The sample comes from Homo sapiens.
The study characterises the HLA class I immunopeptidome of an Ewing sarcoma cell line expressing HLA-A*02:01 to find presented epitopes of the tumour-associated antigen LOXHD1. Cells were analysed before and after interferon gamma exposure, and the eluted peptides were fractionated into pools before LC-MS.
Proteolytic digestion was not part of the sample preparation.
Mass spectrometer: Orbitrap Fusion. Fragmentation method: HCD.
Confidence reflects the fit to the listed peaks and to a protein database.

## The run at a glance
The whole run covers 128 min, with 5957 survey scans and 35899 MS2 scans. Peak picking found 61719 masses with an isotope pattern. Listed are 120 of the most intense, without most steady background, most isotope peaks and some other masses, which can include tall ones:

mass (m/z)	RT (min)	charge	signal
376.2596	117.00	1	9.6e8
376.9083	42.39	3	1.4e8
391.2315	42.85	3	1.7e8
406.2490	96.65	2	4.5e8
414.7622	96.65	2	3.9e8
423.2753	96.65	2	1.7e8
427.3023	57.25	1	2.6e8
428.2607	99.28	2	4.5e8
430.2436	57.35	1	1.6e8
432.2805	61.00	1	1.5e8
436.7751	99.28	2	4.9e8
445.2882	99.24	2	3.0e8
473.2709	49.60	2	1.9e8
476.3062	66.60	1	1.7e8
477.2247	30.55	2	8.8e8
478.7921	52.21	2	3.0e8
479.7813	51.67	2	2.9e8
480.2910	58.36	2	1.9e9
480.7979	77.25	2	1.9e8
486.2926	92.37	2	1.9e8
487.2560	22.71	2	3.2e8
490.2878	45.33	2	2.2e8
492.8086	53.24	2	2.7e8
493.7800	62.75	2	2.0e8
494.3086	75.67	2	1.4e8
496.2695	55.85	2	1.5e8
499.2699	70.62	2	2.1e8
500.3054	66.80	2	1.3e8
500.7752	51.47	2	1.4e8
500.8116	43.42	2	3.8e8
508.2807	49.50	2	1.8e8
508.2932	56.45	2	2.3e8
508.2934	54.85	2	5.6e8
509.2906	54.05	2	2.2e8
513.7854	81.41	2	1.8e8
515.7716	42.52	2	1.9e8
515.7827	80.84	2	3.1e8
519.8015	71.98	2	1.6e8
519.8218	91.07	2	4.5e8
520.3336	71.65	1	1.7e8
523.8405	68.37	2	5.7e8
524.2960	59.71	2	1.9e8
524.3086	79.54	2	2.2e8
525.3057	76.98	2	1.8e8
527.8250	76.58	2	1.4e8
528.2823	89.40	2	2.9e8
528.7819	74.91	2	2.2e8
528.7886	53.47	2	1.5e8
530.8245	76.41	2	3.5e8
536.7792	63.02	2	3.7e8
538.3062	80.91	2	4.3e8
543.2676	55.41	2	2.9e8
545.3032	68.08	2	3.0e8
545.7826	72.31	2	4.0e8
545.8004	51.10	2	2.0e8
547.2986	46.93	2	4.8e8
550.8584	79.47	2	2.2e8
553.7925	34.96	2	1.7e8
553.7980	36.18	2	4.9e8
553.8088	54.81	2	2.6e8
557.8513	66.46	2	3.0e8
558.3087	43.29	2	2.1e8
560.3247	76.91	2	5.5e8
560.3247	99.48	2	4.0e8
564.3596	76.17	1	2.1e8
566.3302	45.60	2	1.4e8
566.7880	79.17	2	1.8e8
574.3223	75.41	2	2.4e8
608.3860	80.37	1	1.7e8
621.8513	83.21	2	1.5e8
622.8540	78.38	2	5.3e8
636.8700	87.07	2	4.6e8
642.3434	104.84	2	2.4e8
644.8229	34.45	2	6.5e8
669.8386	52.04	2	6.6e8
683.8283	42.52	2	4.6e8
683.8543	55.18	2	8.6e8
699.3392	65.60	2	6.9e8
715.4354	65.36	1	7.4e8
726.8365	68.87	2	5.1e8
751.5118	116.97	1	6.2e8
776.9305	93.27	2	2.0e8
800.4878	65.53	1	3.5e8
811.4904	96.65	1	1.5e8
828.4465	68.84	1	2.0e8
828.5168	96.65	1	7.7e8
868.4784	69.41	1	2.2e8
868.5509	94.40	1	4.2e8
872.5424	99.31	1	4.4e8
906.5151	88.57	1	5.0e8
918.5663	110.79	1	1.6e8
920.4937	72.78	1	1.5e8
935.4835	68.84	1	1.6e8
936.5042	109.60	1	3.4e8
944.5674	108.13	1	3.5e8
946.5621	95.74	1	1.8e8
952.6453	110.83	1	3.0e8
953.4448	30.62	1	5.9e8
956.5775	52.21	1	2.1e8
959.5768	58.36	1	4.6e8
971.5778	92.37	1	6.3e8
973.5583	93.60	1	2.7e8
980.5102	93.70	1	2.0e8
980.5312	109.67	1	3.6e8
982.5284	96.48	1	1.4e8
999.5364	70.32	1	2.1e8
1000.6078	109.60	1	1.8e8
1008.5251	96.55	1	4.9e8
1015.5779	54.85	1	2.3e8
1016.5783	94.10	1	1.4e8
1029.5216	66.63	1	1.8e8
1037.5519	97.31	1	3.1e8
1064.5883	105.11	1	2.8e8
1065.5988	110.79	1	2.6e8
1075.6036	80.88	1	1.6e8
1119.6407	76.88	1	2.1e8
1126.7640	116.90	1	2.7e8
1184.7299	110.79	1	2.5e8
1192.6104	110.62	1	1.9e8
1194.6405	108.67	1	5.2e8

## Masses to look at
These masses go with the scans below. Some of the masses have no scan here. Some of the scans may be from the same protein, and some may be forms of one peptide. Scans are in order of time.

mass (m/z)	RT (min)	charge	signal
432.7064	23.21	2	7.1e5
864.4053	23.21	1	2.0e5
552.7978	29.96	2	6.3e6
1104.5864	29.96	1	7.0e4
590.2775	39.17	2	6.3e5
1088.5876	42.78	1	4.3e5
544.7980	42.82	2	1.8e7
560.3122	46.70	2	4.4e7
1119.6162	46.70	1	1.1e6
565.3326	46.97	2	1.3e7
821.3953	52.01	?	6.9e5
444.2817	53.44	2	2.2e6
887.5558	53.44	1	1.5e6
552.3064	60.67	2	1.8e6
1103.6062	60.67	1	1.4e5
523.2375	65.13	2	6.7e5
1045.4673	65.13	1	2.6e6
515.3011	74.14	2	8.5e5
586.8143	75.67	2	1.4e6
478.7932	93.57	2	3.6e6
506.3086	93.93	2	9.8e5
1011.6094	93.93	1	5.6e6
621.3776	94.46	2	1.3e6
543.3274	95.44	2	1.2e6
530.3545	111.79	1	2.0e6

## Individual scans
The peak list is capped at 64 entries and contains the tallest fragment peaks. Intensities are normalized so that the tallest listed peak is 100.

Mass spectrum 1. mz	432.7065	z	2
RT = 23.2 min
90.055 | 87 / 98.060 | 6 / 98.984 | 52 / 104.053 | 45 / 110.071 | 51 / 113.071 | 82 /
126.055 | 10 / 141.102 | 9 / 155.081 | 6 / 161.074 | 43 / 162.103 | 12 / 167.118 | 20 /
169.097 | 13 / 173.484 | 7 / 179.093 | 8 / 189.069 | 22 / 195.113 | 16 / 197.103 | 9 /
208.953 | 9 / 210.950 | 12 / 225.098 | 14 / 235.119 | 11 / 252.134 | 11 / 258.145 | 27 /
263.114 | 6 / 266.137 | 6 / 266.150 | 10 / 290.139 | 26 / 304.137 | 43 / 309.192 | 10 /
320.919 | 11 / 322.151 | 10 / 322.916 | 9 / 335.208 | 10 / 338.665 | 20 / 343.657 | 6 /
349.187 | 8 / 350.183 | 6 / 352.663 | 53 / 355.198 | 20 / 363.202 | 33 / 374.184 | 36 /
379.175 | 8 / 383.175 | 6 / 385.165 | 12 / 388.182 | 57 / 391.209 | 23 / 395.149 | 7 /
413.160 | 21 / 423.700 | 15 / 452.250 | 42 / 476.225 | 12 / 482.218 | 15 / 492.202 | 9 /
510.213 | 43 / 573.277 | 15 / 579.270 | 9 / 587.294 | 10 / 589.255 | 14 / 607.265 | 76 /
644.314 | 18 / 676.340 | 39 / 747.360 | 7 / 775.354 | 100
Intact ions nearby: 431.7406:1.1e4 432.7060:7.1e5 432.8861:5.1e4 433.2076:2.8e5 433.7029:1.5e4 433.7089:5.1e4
ID: GMSHPPPAA
Reliability: 0.99
Other contenders: nothing close
Source protein: UV excision repair protein RAD23 homolog A (RAD23A, P54725)
Ions assigned:
90.055,y1
104.053,Imm-M
110.071,Imm-H
141.102,PA-CO internal
161.074,a2
167.118,PP-CO internal
169.097,PA internal
189.069,b2
195.113,PP internal
197.103,SH-CO internal
225.098,SH internal
235.119,HP internal
258.145,y3
266.150,PPA internal
304.137,b6^2
322.151,SHP internal
343.657,b7-H2O^2
352.663,b7^2
355.198,y4
363.202,PPPA internal
379.175,b8-H2O^2
385.165,a4
388.182,b8^2
395.149,b4-H2O
413.160,b4
423.700,parent-H2O^2
452.250,y5
482.218,a5
492.202,b5-H2O
510.213,b5
579.270,a6
589.255,b6-H2O
607.265,b6
676.340,y7
747.360,a8
775.354,b8

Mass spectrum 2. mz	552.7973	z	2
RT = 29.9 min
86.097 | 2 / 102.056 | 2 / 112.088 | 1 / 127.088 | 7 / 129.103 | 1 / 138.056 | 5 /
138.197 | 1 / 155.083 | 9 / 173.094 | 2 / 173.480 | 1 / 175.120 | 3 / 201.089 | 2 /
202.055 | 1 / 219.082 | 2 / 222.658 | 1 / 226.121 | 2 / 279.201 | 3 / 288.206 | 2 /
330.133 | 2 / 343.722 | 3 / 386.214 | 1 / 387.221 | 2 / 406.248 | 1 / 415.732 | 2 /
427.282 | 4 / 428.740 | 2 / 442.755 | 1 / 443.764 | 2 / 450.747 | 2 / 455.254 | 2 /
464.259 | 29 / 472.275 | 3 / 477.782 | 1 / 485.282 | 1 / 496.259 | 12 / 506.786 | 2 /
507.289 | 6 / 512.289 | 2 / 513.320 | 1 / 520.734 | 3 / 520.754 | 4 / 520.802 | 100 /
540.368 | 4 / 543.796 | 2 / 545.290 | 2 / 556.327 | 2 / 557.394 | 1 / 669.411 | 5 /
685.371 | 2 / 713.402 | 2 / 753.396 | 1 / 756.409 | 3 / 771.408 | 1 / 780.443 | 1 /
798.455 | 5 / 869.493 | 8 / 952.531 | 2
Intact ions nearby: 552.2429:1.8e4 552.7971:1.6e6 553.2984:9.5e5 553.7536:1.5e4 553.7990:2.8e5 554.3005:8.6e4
ID: AM[+15.9949]AEEIRRL
Reliability: 0.99
Other contenders: nothing close
Source protein: Mitofusin-2 (MFN2, O95140)
Ions assigned:
86.097,Imm-L/I
102.056,Imm-E
112.088,Imm-R-NH3
155.083,b2-CH4SO
219.082,b2
226.121,b3-CH4SO
279.201,y4^2
288.206,y2
343.722,y5^2
427.282,y3-NH3
443.764,y7^2
520.802,parent-CH4SO^2
540.368,y4-NH3
543.796,parent-H2O^2
557.394,y4
669.411,y5-NH3
753.396,b7-CH4SO
798.455,y6-NH3
869.493,y7-NH3

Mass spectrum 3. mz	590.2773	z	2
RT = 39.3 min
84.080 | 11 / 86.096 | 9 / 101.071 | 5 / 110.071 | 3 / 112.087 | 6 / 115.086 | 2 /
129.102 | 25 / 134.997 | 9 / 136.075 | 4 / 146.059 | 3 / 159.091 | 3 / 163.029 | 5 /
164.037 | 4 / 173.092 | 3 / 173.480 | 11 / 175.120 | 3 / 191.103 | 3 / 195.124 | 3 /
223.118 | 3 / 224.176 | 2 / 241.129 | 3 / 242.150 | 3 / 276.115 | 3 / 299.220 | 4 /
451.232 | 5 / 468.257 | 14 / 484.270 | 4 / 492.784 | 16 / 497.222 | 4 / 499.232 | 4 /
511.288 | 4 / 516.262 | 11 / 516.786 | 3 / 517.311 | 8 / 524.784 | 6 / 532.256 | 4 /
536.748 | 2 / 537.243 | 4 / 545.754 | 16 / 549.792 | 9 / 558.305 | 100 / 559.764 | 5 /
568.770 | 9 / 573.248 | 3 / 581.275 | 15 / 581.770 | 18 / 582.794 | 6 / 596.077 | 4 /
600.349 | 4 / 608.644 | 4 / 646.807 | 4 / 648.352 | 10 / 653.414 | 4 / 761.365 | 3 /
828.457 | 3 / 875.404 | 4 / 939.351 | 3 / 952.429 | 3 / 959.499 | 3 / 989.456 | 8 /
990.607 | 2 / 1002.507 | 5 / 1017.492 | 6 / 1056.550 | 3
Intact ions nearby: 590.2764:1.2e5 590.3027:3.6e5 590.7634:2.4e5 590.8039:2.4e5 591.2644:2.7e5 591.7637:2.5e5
ID: KLGEM[+15.9949]WNNTA
Reliability: 0.90
Other contenders: nothing close
Source protein: High mobility group protein B1 (HMGB1, P09429) (or a close relative)
Ions assigned:
84.080,Imm-K-NH3
86.096,Imm-L/I
159.091,Imm-W
173.092,y2-H2O
191.103,y2
224.176,b2-H2O
511.288,b5-CH4SO
536.748,b9-H2O^2
537.243,b9-NH3^2
545.754,b9^2
581.275,parent-H2O^2
581.770,parent-NH3^2
761.365,b6
875.404,b7
989.456,b8

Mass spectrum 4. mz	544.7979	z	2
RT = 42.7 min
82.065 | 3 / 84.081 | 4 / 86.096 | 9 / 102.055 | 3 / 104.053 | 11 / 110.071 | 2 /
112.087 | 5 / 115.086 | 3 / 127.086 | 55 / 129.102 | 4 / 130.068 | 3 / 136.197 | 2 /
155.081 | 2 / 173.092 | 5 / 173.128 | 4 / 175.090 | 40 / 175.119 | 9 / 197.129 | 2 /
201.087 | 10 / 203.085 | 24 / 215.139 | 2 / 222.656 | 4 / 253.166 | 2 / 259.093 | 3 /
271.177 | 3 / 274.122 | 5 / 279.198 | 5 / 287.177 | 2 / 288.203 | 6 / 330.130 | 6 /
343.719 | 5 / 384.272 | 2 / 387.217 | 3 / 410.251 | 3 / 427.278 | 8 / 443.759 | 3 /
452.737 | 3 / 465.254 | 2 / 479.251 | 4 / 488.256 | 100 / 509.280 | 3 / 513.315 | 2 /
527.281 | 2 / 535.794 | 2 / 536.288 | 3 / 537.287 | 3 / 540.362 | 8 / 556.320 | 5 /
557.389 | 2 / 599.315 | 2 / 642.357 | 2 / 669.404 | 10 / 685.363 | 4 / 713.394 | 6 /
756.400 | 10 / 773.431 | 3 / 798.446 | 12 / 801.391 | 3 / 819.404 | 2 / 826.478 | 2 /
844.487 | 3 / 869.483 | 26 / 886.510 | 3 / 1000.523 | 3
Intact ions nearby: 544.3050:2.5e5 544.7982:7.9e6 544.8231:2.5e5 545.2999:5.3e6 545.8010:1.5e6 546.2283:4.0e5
Compared with scan 2, the neutral mass is about 16.00 Da lighter. Shared peaks include that scan's y2, y4, y4^2, y5^2 and y7^2. Shifted by that mass: that scan's b2 to 203.085.
ID: AMAEEIRRL
Reliability: 0.99
Other contenders: nothing close
Source protein: Mitofusin-2 (MFN2, O95140)
Ions assigned:
86.096,Imm-L/I
102.055,Imm-E
104.053,Imm-M
112.087,Imm-R-NH3
173.092,AE-CO internal
175.090,a2
201.087,AE internal
203.085,b2
259.093,EE internal
271.177,y2-NH3
274.122,b3
279.198,y4^2
288.203,y2
330.130,AEE internal
343.719,y5^2
427.278,y3-NH3
443.759,y7^2
479.251,b8^2
509.280,y8^2
535.794,parent-H2O^2
536.288,parent-NH3^2
540.362,y4-NH3
557.389,y4
669.404,y5-NH3
798.446,y6-NH3
801.391,b7
869.483,y7-NH3
886.510,y7
1000.523,y8-NH3

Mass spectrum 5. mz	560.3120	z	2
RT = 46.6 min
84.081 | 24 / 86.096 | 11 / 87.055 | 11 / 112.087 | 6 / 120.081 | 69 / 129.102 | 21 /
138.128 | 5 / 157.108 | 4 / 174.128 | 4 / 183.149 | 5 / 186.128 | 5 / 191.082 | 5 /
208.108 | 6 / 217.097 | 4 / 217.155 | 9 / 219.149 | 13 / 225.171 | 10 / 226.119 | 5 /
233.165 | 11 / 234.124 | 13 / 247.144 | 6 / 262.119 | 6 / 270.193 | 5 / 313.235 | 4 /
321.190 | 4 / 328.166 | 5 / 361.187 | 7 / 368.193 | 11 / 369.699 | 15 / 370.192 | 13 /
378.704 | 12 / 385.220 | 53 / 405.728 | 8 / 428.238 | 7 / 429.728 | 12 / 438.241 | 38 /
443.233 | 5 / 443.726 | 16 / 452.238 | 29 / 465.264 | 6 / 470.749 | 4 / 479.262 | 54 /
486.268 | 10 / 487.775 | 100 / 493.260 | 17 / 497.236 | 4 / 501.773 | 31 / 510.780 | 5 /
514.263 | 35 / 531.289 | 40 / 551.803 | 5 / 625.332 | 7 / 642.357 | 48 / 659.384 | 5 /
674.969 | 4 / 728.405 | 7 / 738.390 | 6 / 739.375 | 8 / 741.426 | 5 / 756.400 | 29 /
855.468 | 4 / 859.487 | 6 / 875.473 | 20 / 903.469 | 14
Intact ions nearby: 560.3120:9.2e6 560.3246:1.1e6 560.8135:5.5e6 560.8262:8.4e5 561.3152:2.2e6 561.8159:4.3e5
ID: RIDEKNFVV
Reliability: 0.99
Other contenders: nothing close
Source protein: UV excision repair protein RAD23 homolog A (RAD23A, P54725)
Ions assigned:
84.081,Imm-K-NH3
86.096,Imm-L/I
87.055,Imm-N
112.087,Imm-R-NH3
120.081,Imm-F
217.155,y2
219.149,FV-CO internal
234.124,NF-CO internal
247.144,FV internal
262.119,NF internal
270.193,b2
361.187,NFV internal
368.193,b3-NH3
369.699,b6-H2O^2
370.192,b6-NH3^2
378.704,b6^2
385.220,b3
443.233,b7-H2O^2
443.726,b7-NH3^2
452.238,b7^2
486.268,a4
493.260,b8-NH3^2
497.236,b4-NH3
501.773,b8^2
514.263,b4
551.803,parent-NH3^2
625.332,b5-NH3
642.357,b5
728.405,a6
738.390,b6-H2O
739.375,b6-NH3
756.400,b6
875.473,a7
903.469,b7

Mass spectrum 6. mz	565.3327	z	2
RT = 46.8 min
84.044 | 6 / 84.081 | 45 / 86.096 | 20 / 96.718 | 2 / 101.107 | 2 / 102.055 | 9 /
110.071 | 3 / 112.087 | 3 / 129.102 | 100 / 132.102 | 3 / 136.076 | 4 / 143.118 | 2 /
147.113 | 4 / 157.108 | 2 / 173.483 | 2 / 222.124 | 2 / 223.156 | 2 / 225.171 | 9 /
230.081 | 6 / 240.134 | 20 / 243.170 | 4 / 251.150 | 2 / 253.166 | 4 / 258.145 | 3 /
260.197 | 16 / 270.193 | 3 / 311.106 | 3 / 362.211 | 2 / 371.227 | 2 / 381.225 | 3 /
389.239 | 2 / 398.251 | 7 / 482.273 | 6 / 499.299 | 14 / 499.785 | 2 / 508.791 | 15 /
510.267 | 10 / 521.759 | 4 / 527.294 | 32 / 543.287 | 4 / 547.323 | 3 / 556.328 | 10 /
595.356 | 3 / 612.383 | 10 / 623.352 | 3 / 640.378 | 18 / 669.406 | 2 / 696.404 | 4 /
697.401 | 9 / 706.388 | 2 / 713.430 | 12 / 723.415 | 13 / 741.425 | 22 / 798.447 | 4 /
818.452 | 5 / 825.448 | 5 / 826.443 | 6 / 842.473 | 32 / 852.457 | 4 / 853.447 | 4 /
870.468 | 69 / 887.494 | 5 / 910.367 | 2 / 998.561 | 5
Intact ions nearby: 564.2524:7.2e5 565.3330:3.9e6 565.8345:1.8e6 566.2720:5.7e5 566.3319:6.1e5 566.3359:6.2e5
ID: RLQELTEKL
Reliability: 0.99
Other contenders: nothing close
Source protein: T-complex protein 11-like protein 2 (TCP11L2, Q8N4U5)
Ions assigned:
84.044,Imm-E-H2O
84.081,Imm-K-NH3
86.096,Imm-L/I
101.107,Imm-K
102.055,Imm-E
112.087,Imm-R-NH3
132.102,y1
240.134,EK-H2O internal
243.170,y2-NH3
253.166,b2-NH3
258.145,EK internal
260.197,y2
270.193,b2
362.211,b6-H2O^2
371.227,y3-H2O
381.225,b3-NH3
389.239,y3
398.251,b3
499.299,a4
499.785,b8^2
510.267,b4-NH3
527.294,b4
556.328,parent-H2O^2
612.383,a5
623.352,b5-NH3
640.378,b5
713.430,a6
723.415,b6-H2O
741.425,b6
842.473,a7
852.457,b7-H2O
853.447,b7-NH3
870.468,b7
998.561,b8

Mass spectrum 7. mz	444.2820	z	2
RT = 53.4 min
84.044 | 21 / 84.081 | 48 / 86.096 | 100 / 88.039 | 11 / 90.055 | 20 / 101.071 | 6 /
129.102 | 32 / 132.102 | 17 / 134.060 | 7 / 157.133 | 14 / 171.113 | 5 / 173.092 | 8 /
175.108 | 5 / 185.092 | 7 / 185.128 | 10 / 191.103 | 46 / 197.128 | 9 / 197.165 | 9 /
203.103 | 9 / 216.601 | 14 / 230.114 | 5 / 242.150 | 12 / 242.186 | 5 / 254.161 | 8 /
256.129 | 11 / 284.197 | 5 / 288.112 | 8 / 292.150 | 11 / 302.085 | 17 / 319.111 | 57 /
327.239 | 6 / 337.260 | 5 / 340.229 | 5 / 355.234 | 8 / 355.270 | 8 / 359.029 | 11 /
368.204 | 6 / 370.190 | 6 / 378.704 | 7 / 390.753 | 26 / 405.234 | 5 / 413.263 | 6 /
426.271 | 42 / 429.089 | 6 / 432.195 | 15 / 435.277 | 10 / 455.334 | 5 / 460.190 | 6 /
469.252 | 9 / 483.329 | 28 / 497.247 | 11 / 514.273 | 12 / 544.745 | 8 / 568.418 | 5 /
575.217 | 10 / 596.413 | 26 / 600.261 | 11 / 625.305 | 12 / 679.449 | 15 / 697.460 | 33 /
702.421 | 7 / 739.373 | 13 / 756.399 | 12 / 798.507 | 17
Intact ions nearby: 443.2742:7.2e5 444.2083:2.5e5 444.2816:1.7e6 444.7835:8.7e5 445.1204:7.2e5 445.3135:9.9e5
ID: KLLGAITTA
Reliability: 0.99
Other contenders: nothing close
Source protein: Protein diaphanous homolog 2 (DIAPH2, O60879)
Ions assigned:
84.081,Imm-K-NH3
86.096,Imm-L/I
90.055,y1
173.092,y2-H2O
191.103,y2
242.150,LGA internal
242.186,b2
284.197,LLG internal
292.150,y3
337.260,b3-H2O
340.229,b7-H2O^2
355.234,LLGA internal
355.270,b3
390.753,b8-H2O^2
405.234,y4
435.277,parent-H2O^2
455.334,a5
483.329,b5
568.418,a6
596.413,b6
679.449,b7-H2O
697.460,b7
798.507,b8

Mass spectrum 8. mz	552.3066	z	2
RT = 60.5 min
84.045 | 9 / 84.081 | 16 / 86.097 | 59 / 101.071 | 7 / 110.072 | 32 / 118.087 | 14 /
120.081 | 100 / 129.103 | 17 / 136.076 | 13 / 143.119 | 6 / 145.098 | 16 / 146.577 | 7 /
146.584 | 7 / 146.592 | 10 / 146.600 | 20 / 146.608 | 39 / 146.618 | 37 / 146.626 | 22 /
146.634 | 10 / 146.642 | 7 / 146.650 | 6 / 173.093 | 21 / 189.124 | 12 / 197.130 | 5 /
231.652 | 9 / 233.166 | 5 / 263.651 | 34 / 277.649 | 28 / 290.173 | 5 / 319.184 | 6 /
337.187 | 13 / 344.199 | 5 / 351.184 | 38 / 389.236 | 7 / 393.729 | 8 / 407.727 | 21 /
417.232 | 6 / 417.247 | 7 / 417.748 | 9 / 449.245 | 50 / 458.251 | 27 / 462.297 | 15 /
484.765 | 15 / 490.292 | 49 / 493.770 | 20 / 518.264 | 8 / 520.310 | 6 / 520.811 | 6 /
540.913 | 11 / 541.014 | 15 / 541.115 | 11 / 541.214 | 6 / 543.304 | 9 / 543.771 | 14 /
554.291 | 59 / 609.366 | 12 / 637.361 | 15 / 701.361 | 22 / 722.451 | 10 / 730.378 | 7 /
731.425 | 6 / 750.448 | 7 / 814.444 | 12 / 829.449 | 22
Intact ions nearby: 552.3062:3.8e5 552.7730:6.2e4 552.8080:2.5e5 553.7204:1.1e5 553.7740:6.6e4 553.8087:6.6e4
ID: RM[+15.9949]LHFLTAV
Reliability: 0.99
Other contenders: nothing close
Source protein: Ataxin-2-like protein (ATXN2L, Q8WWM7)
Ions assigned:
86.097,Imm-L/I
110.072,Imm-H
118.087,y1
120.081,Imm-F
145.098,TA-CO internal
173.093,TA internal
189.124,y2
277.649,b4^2
290.173,y3
344.199,y6^2
351.184,b5^2
389.236,a3
407.727,b6^2
417.232,b3
449.245,b7-H2O^2
458.251,b7^2
484.765,b8-H2O^2
490.292,b4-CH4SO
493.770,b8^2
520.310,parent-CH4SO^2
520.811,parent-CH4SO^2+i
543.304,parent-H2O^2
554.291,b4
637.361,b5-CH4SO
701.361,b5
750.448,b6-CH4SO
814.444,b6

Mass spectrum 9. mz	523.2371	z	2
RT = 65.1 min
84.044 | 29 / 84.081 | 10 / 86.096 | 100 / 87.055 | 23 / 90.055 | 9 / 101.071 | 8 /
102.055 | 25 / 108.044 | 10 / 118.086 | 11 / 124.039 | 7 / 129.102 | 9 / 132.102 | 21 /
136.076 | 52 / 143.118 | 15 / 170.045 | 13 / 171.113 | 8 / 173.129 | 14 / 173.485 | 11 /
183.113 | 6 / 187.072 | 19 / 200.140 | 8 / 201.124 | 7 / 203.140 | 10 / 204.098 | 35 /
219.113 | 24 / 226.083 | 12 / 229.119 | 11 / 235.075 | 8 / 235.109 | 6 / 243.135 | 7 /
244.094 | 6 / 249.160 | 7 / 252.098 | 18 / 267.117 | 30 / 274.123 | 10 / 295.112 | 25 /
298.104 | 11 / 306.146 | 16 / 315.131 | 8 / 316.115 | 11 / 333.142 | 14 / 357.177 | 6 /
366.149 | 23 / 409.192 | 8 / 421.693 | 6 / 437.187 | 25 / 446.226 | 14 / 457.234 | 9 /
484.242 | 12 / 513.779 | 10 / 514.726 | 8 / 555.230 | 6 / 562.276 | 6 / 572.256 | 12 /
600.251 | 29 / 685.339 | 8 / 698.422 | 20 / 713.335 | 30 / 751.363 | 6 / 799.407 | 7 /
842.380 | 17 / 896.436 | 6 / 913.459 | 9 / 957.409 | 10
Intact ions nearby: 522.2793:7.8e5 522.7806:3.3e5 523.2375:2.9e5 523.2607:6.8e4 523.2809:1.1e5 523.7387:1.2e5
ID: YMAAYIENA
Reliability: 0.99
Other contenders: nothing close
Source protein: COP9 signalosome complex subunit 5 (COPS5, Q92905)
Ions assigned:
84.044,Imm-E-H2O
86.096,Imm-L/I
87.055,Imm-N
90.055,y1
102.055,Imm-E
136.076,Imm-Y
187.072,y2-NH3
204.098,y2
226.083,EN-H2O internal
235.109,AY internal
243.135,IE internal
244.094,EN internal
267.117,a2
274.123,MAA internal
295.112,b2
306.146,AAY internal
315.131,y3-H2O
316.115,y3-NH3
333.142,y3
357.177,IEN internal
366.149,b3
409.192,a4
437.187,b4
446.226,y4
514.726,parent-NH3^2
572.256,a5
600.251,b5
685.339,a6
713.335,b6
751.363,y7
842.380,b7

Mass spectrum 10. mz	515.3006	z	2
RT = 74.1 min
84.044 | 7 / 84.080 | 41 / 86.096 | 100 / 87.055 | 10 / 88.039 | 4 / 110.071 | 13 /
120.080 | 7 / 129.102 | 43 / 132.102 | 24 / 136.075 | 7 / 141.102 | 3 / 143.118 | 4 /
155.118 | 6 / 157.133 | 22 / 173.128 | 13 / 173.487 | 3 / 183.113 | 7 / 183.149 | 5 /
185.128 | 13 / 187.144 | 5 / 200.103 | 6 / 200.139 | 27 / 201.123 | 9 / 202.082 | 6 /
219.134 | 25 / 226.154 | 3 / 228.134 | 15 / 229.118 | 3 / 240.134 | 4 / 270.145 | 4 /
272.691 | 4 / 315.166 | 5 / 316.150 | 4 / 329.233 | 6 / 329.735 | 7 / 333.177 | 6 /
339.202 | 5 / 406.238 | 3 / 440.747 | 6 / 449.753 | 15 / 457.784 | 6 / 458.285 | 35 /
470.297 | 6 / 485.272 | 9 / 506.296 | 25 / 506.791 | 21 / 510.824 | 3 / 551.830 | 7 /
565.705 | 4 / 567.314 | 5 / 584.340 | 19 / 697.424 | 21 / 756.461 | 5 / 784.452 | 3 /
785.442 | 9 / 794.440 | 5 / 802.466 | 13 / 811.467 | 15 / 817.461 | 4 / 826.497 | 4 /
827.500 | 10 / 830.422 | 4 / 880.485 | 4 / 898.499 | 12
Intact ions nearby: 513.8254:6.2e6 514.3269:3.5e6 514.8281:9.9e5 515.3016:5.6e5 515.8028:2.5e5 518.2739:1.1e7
ID: NLKEVLNSI
Reliability: 0.98
Other contenders: nothing close
Source protein: T-complex protein 11-like protein 2 (TCP11L2, Q8N4U5)
Ions assigned:
84.044,Imm-E-H2O
84.080,Imm-K-NH3
86.096,Imm-L/I
87.055,a1
132.102,y1
200.139,a2
201.123,y2-H2O
202.082,NS internal
219.134,y2
228.134,b2
229.118,EV internal
315.166,y3-H2O
316.150,y3-NH3
333.177,y3
339.202,b3-NH3
406.238,b7^2
440.747,b8-H2O^2
449.753,b8^2
470.297,LKEV internal
485.272,b4
506.296,parent-H2O^2
506.791,parent-NH3^2
567.314,b5-NH3
584.340,b5
697.424,b6
784.452,y7-H2O
785.442,y7-NH3
794.440,b7-NH3
802.466,y7
811.467,b7
880.485,b8-H2O
898.499,b8

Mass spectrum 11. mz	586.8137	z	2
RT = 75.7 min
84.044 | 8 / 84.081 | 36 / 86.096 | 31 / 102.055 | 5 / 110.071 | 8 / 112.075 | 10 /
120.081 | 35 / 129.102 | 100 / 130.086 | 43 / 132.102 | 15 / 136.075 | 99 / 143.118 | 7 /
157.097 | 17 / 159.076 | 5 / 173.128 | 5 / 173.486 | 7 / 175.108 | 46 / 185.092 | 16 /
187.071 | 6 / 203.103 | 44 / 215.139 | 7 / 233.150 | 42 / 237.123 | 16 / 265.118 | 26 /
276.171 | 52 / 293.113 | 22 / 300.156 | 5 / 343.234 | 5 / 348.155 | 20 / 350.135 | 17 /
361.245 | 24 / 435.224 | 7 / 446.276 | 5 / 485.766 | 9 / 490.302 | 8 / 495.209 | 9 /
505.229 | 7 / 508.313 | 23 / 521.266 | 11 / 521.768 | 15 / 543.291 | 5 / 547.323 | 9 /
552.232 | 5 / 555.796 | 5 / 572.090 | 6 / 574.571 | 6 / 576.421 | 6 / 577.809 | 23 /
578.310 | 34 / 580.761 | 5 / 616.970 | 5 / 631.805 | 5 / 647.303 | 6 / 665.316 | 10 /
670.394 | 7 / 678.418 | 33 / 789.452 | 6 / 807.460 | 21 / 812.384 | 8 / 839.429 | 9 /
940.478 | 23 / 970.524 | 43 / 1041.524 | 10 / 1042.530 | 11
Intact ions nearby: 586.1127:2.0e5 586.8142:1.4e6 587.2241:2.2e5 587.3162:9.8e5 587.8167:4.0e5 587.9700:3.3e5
ID: TTYEGIFKTL
Reliability: 0.99
Other contenders: nothing close
Source protein: Ataxin-2-like protein (ATXN2L, Q8WWM7)
Ions assigned:
84.044,Imm-E-H2O
84.081,Imm-K-NH3
86.096,Imm-L/I
102.055,Imm-E
120.081,Imm-F
132.102,y1
136.075,Imm-Y
159.076,EG-CO internal
175.108,a2
185.092,b2-H2O
187.071,EG internal
203.103,b2
215.139,y2-H2O
233.150,y2
237.123,TY-CO internal
265.118,TY internal
276.171,FK internal
293.113,YE internal
300.156,EGI internal
343.234,y3-H2O
348.155,b3-H2O
350.135,YEG internal
361.245,y3
446.276,GIFK internal
485.766,y8^2
490.302,y4-H2O
495.209,b4
508.313,y4
521.266,b9^2
521.768,b9^2+i
552.232,b5
577.809,parent-H2O^2
647.303,b6-H2O
665.316,b6
678.418,y6
789.452,y7-H2O
807.460,y7
812.384,b7
940.478,b8
970.524,y8
1041.524,b9
1042.530,b9+i

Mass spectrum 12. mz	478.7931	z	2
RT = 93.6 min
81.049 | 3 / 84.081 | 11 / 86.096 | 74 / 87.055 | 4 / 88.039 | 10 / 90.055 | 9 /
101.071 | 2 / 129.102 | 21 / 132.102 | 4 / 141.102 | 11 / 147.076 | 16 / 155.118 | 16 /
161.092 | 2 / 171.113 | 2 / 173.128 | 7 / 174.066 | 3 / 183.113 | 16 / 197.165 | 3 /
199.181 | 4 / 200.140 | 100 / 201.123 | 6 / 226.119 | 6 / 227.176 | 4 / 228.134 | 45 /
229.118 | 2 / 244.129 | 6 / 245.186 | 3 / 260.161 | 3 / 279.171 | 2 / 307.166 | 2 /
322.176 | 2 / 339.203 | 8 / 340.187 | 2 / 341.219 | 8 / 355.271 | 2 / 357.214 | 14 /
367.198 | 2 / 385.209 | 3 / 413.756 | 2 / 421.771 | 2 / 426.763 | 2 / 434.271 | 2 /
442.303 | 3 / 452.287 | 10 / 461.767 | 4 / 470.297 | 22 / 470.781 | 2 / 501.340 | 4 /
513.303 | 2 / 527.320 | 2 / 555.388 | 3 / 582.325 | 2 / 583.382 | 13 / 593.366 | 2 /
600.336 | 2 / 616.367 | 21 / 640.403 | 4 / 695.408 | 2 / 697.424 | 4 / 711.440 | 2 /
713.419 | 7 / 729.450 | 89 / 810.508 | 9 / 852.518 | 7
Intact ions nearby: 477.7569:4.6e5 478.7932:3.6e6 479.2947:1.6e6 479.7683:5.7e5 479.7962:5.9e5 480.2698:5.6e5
ID: NILDKLLGA
Reliability: 0.99
Other contenders: nothing close
Source protein: Protein diaphanous homolog 2 (DIAPH2, O60879)
Ions assigned:
84.081,Imm-K-NH3
86.096,Imm-L/I
87.055,a1
88.039,Imm-D
90.055,y1
147.076,y2
171.113,LG internal
199.181,IL-CO internal
200.140,a2
201.123,LD-CO internal
227.176,IL internal
228.134,b2
229.118,LD internal
244.129,DK internal
260.161,y3
341.219,b3
355.271,KLL internal
357.214,LDK internal
421.771,y8^2
434.271,b8^2
470.297,ILDK internal
501.340,y5
616.367,y6
697.424,b6
711.440,y7-H2O
729.450,y7
810.508,b7

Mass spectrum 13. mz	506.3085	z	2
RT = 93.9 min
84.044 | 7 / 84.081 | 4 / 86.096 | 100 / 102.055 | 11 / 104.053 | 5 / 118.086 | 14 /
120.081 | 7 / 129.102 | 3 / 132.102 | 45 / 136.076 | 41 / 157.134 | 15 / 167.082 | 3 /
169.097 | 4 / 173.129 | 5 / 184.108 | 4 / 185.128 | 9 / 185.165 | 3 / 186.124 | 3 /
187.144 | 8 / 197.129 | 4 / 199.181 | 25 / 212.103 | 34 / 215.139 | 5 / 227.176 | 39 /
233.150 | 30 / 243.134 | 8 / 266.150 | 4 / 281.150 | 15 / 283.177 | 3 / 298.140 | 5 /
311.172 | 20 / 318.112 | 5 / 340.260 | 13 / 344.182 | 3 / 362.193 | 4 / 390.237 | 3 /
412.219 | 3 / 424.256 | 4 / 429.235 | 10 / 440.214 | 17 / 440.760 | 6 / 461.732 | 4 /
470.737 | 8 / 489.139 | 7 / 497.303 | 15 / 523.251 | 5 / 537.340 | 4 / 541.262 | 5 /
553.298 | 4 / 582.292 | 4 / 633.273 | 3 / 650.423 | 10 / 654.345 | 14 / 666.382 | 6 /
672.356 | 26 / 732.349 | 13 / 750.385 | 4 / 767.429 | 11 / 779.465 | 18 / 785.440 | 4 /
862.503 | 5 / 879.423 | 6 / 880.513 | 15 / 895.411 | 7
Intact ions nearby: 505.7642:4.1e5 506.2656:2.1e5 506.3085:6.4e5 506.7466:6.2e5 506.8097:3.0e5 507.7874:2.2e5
ID: ILIPNVETI
Reliability: 0.99
Other contenders: nothing close
Source protein: Solute carrier family 38 member 10 (SLC38A10, Q9HBR0)
Ions assigned:
84.044,Imm-E-H2O
86.096,Imm-L/I
102.055,Imm-E
132.102,y1
184.108,PN-CO internal
199.181,a2
212.103,PN internal
215.139,y2-H2O
227.176,b2
233.150,y2
311.172,PNV internal
340.260,b3
344.182,y3-H2O
362.193,y3
424.256,IPNV internal
440.214,PNVE internal
497.303,parent-H2O^2
541.262,PNVET internal
650.423,b6
654.345,y6-H2O
672.356,y6
767.429,y7-H2O
779.465,b7
785.440,y7
862.503,b8-H2O
880.513,b8

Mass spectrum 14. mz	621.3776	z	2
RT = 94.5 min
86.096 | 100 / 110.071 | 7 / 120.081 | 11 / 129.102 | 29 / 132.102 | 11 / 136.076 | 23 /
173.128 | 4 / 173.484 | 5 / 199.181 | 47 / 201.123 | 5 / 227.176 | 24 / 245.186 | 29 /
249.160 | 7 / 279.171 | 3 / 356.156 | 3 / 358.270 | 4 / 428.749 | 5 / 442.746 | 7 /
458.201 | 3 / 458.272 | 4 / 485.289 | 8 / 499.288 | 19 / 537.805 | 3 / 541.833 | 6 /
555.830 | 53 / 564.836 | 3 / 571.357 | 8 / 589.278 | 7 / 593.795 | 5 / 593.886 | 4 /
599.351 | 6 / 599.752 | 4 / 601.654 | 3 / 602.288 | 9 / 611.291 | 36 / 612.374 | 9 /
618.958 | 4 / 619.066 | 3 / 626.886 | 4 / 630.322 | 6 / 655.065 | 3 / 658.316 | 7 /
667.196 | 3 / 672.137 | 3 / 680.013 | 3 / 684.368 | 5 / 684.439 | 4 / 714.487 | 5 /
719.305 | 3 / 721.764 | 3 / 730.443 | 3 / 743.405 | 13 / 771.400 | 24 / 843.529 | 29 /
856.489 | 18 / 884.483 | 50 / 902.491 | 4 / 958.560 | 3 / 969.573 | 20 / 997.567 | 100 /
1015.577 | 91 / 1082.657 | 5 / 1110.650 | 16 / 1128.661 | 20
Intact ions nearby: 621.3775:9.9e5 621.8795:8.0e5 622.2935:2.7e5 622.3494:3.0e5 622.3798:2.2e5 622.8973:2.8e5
ID: ILGDERSLLLL
Reliability: 0.99
Other contenders: nothing close
Source protein: Protein diaphanous homolog 2 (DIAPH2, O60879)
Ions assigned:
86.096,Imm-L/I
132.102,y1
173.128,SL-CO internal
199.181,a2
201.123,SL internal
227.176,b2
245.186,y2
358.270,y3
442.746,b8^2
458.201,GDER internal
499.288,b9^2
555.830,b10^2
564.836,y10^2
612.374,parent-H2O^2
684.368,b6
714.487,y6
743.405,a7
771.400,b7
843.529,y7
856.489,a8
884.483,b8
958.560,y8
969.573,a9
997.567,b9
1015.577,y9
1082.657,a10
1110.650,b10
1128.661,y10

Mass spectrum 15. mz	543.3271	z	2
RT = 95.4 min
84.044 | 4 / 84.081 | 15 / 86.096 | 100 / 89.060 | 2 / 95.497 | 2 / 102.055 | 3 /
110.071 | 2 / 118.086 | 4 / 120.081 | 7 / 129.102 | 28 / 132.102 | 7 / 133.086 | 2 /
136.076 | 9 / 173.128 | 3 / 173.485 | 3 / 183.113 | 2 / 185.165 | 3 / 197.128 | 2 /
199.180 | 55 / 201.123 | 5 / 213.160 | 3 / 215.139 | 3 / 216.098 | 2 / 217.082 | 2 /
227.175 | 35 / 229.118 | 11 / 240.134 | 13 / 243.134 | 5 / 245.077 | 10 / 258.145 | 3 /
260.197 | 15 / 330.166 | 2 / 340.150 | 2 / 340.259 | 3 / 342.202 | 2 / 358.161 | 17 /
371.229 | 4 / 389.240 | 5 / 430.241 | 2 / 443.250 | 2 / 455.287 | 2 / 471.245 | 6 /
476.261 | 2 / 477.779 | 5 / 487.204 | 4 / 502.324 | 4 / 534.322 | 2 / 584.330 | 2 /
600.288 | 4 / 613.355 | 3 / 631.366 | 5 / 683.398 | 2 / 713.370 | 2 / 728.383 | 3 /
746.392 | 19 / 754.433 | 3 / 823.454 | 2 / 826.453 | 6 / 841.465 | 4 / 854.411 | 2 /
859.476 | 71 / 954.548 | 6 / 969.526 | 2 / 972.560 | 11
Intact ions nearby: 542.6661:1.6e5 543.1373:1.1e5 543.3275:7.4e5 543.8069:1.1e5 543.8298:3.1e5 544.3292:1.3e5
ID: LLLDELEKL
Reliability: 0.99
Other contenders: nothing close
Source protein: Protein diaphanous homolog 2 (DIAPH2, O60879)
Ions assigned:
84.044,Imm-E-H2O
84.081,Imm-K-NH3
86.096,Imm-L/I
102.055,Imm-E
132.102,y1
199.180,a2
201.123,LD-CO internal
215.139,EL-CO internal
217.082,DE-CO internal
227.175,b2
229.118,LD internal
240.134,EK-H2O internal
243.134,EL internal
245.077,DE internal
258.145,EK internal
260.197,y2
340.150,LDE-H2O internal
340.259,b3
342.202,LLD internal
358.161,LDE internal
371.229,y3-H2O
389.240,y3
430.241,y7^2
455.287,b4
471.245,LLDE internal
477.779,b8^2
487.204,DELE internal
502.324,y4
534.322,parent-H2O^2
584.330,b5
613.355,y5-H2O
631.366,y5
728.383,y6-H2O
746.392,y6
826.453,b7
841.465,y7-H2O
859.476,y7
954.548,b8
972.560,y8

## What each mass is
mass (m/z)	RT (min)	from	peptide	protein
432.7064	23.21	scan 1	GMSHPPPAA	RAD23A
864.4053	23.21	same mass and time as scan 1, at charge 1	GMSHPPPAA	RAD23A
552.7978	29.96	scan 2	AM[+15.9949]AEEIRRL	MFN2
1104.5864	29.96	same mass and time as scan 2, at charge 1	AM[+15.9949]AEEIRRL	MFN2
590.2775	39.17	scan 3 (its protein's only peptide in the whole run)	KLGEM[+15.9949]WNNTA	HMGB1 (or a close relative) (rests on one peptide)
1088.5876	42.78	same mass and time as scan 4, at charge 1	AMAEEIRRL	MFN2
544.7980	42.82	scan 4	AMAEEIRRL	MFN2
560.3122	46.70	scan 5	RIDEKNFVV	RAD23A
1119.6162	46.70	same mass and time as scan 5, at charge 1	RIDEKNFVV	RAD23A
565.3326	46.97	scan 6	RLQELTEKL	TCP11L2
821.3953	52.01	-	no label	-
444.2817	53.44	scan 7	KLLGAITTA	DIAPH2
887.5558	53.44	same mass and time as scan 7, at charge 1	KLLGAITTA	DIAPH2
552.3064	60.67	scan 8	RM[+15.9949]LHFLTAV	ATXN2L
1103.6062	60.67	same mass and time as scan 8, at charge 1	RM[+15.9949]LHFLTAV	ATXN2L
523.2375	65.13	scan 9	YMAAYIENA	COPS5
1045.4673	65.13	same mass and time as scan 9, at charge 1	YMAAYIENA	COPS5
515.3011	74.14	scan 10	NLKEVLNSI	TCP11L2
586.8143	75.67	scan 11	TTYEGIFKTL	ATXN2L
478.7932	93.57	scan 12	NILDKLLGA	DIAPH2
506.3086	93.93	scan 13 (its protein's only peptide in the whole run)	ILIPNVETI	SLC38A10 (rests on one peptide)
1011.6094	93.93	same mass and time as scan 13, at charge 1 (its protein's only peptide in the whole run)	ILIPNVETI	SLC38A10 (rests on one peptide)
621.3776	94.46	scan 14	ILGDERSLLLL	DIAPH2
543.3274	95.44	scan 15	LLLDELEKL	DIAPH2
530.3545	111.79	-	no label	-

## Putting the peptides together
- Scans 1 and 5: 2 peptides of UV excision repair protein RAD23 homolog A (RAD23A, P54725). These scans cover residues 65-73 and 110-118 of its 363 residues.
- Scans 6 and 10: 2 peptides of T-complex protein 11-like protein 2 (TCP11L2, Q8N4U5). These scans cover residues 328-336 and 384-392 of its 519 residues.
- Scans 7, 12, 14 and 15: 4 peptides of Protein diaphanous homolog 2 (DIAPH2, O60879). These scans cover residues 208-216, 250-260 and 289-301 of its 1101 residues.
- Scans 8 and 11: 2 peptides of Ataxin-2-like protein (ATXN2L, Q8WWM7). These scans cover residues 122-130 and 143-152 of its 1075 residues.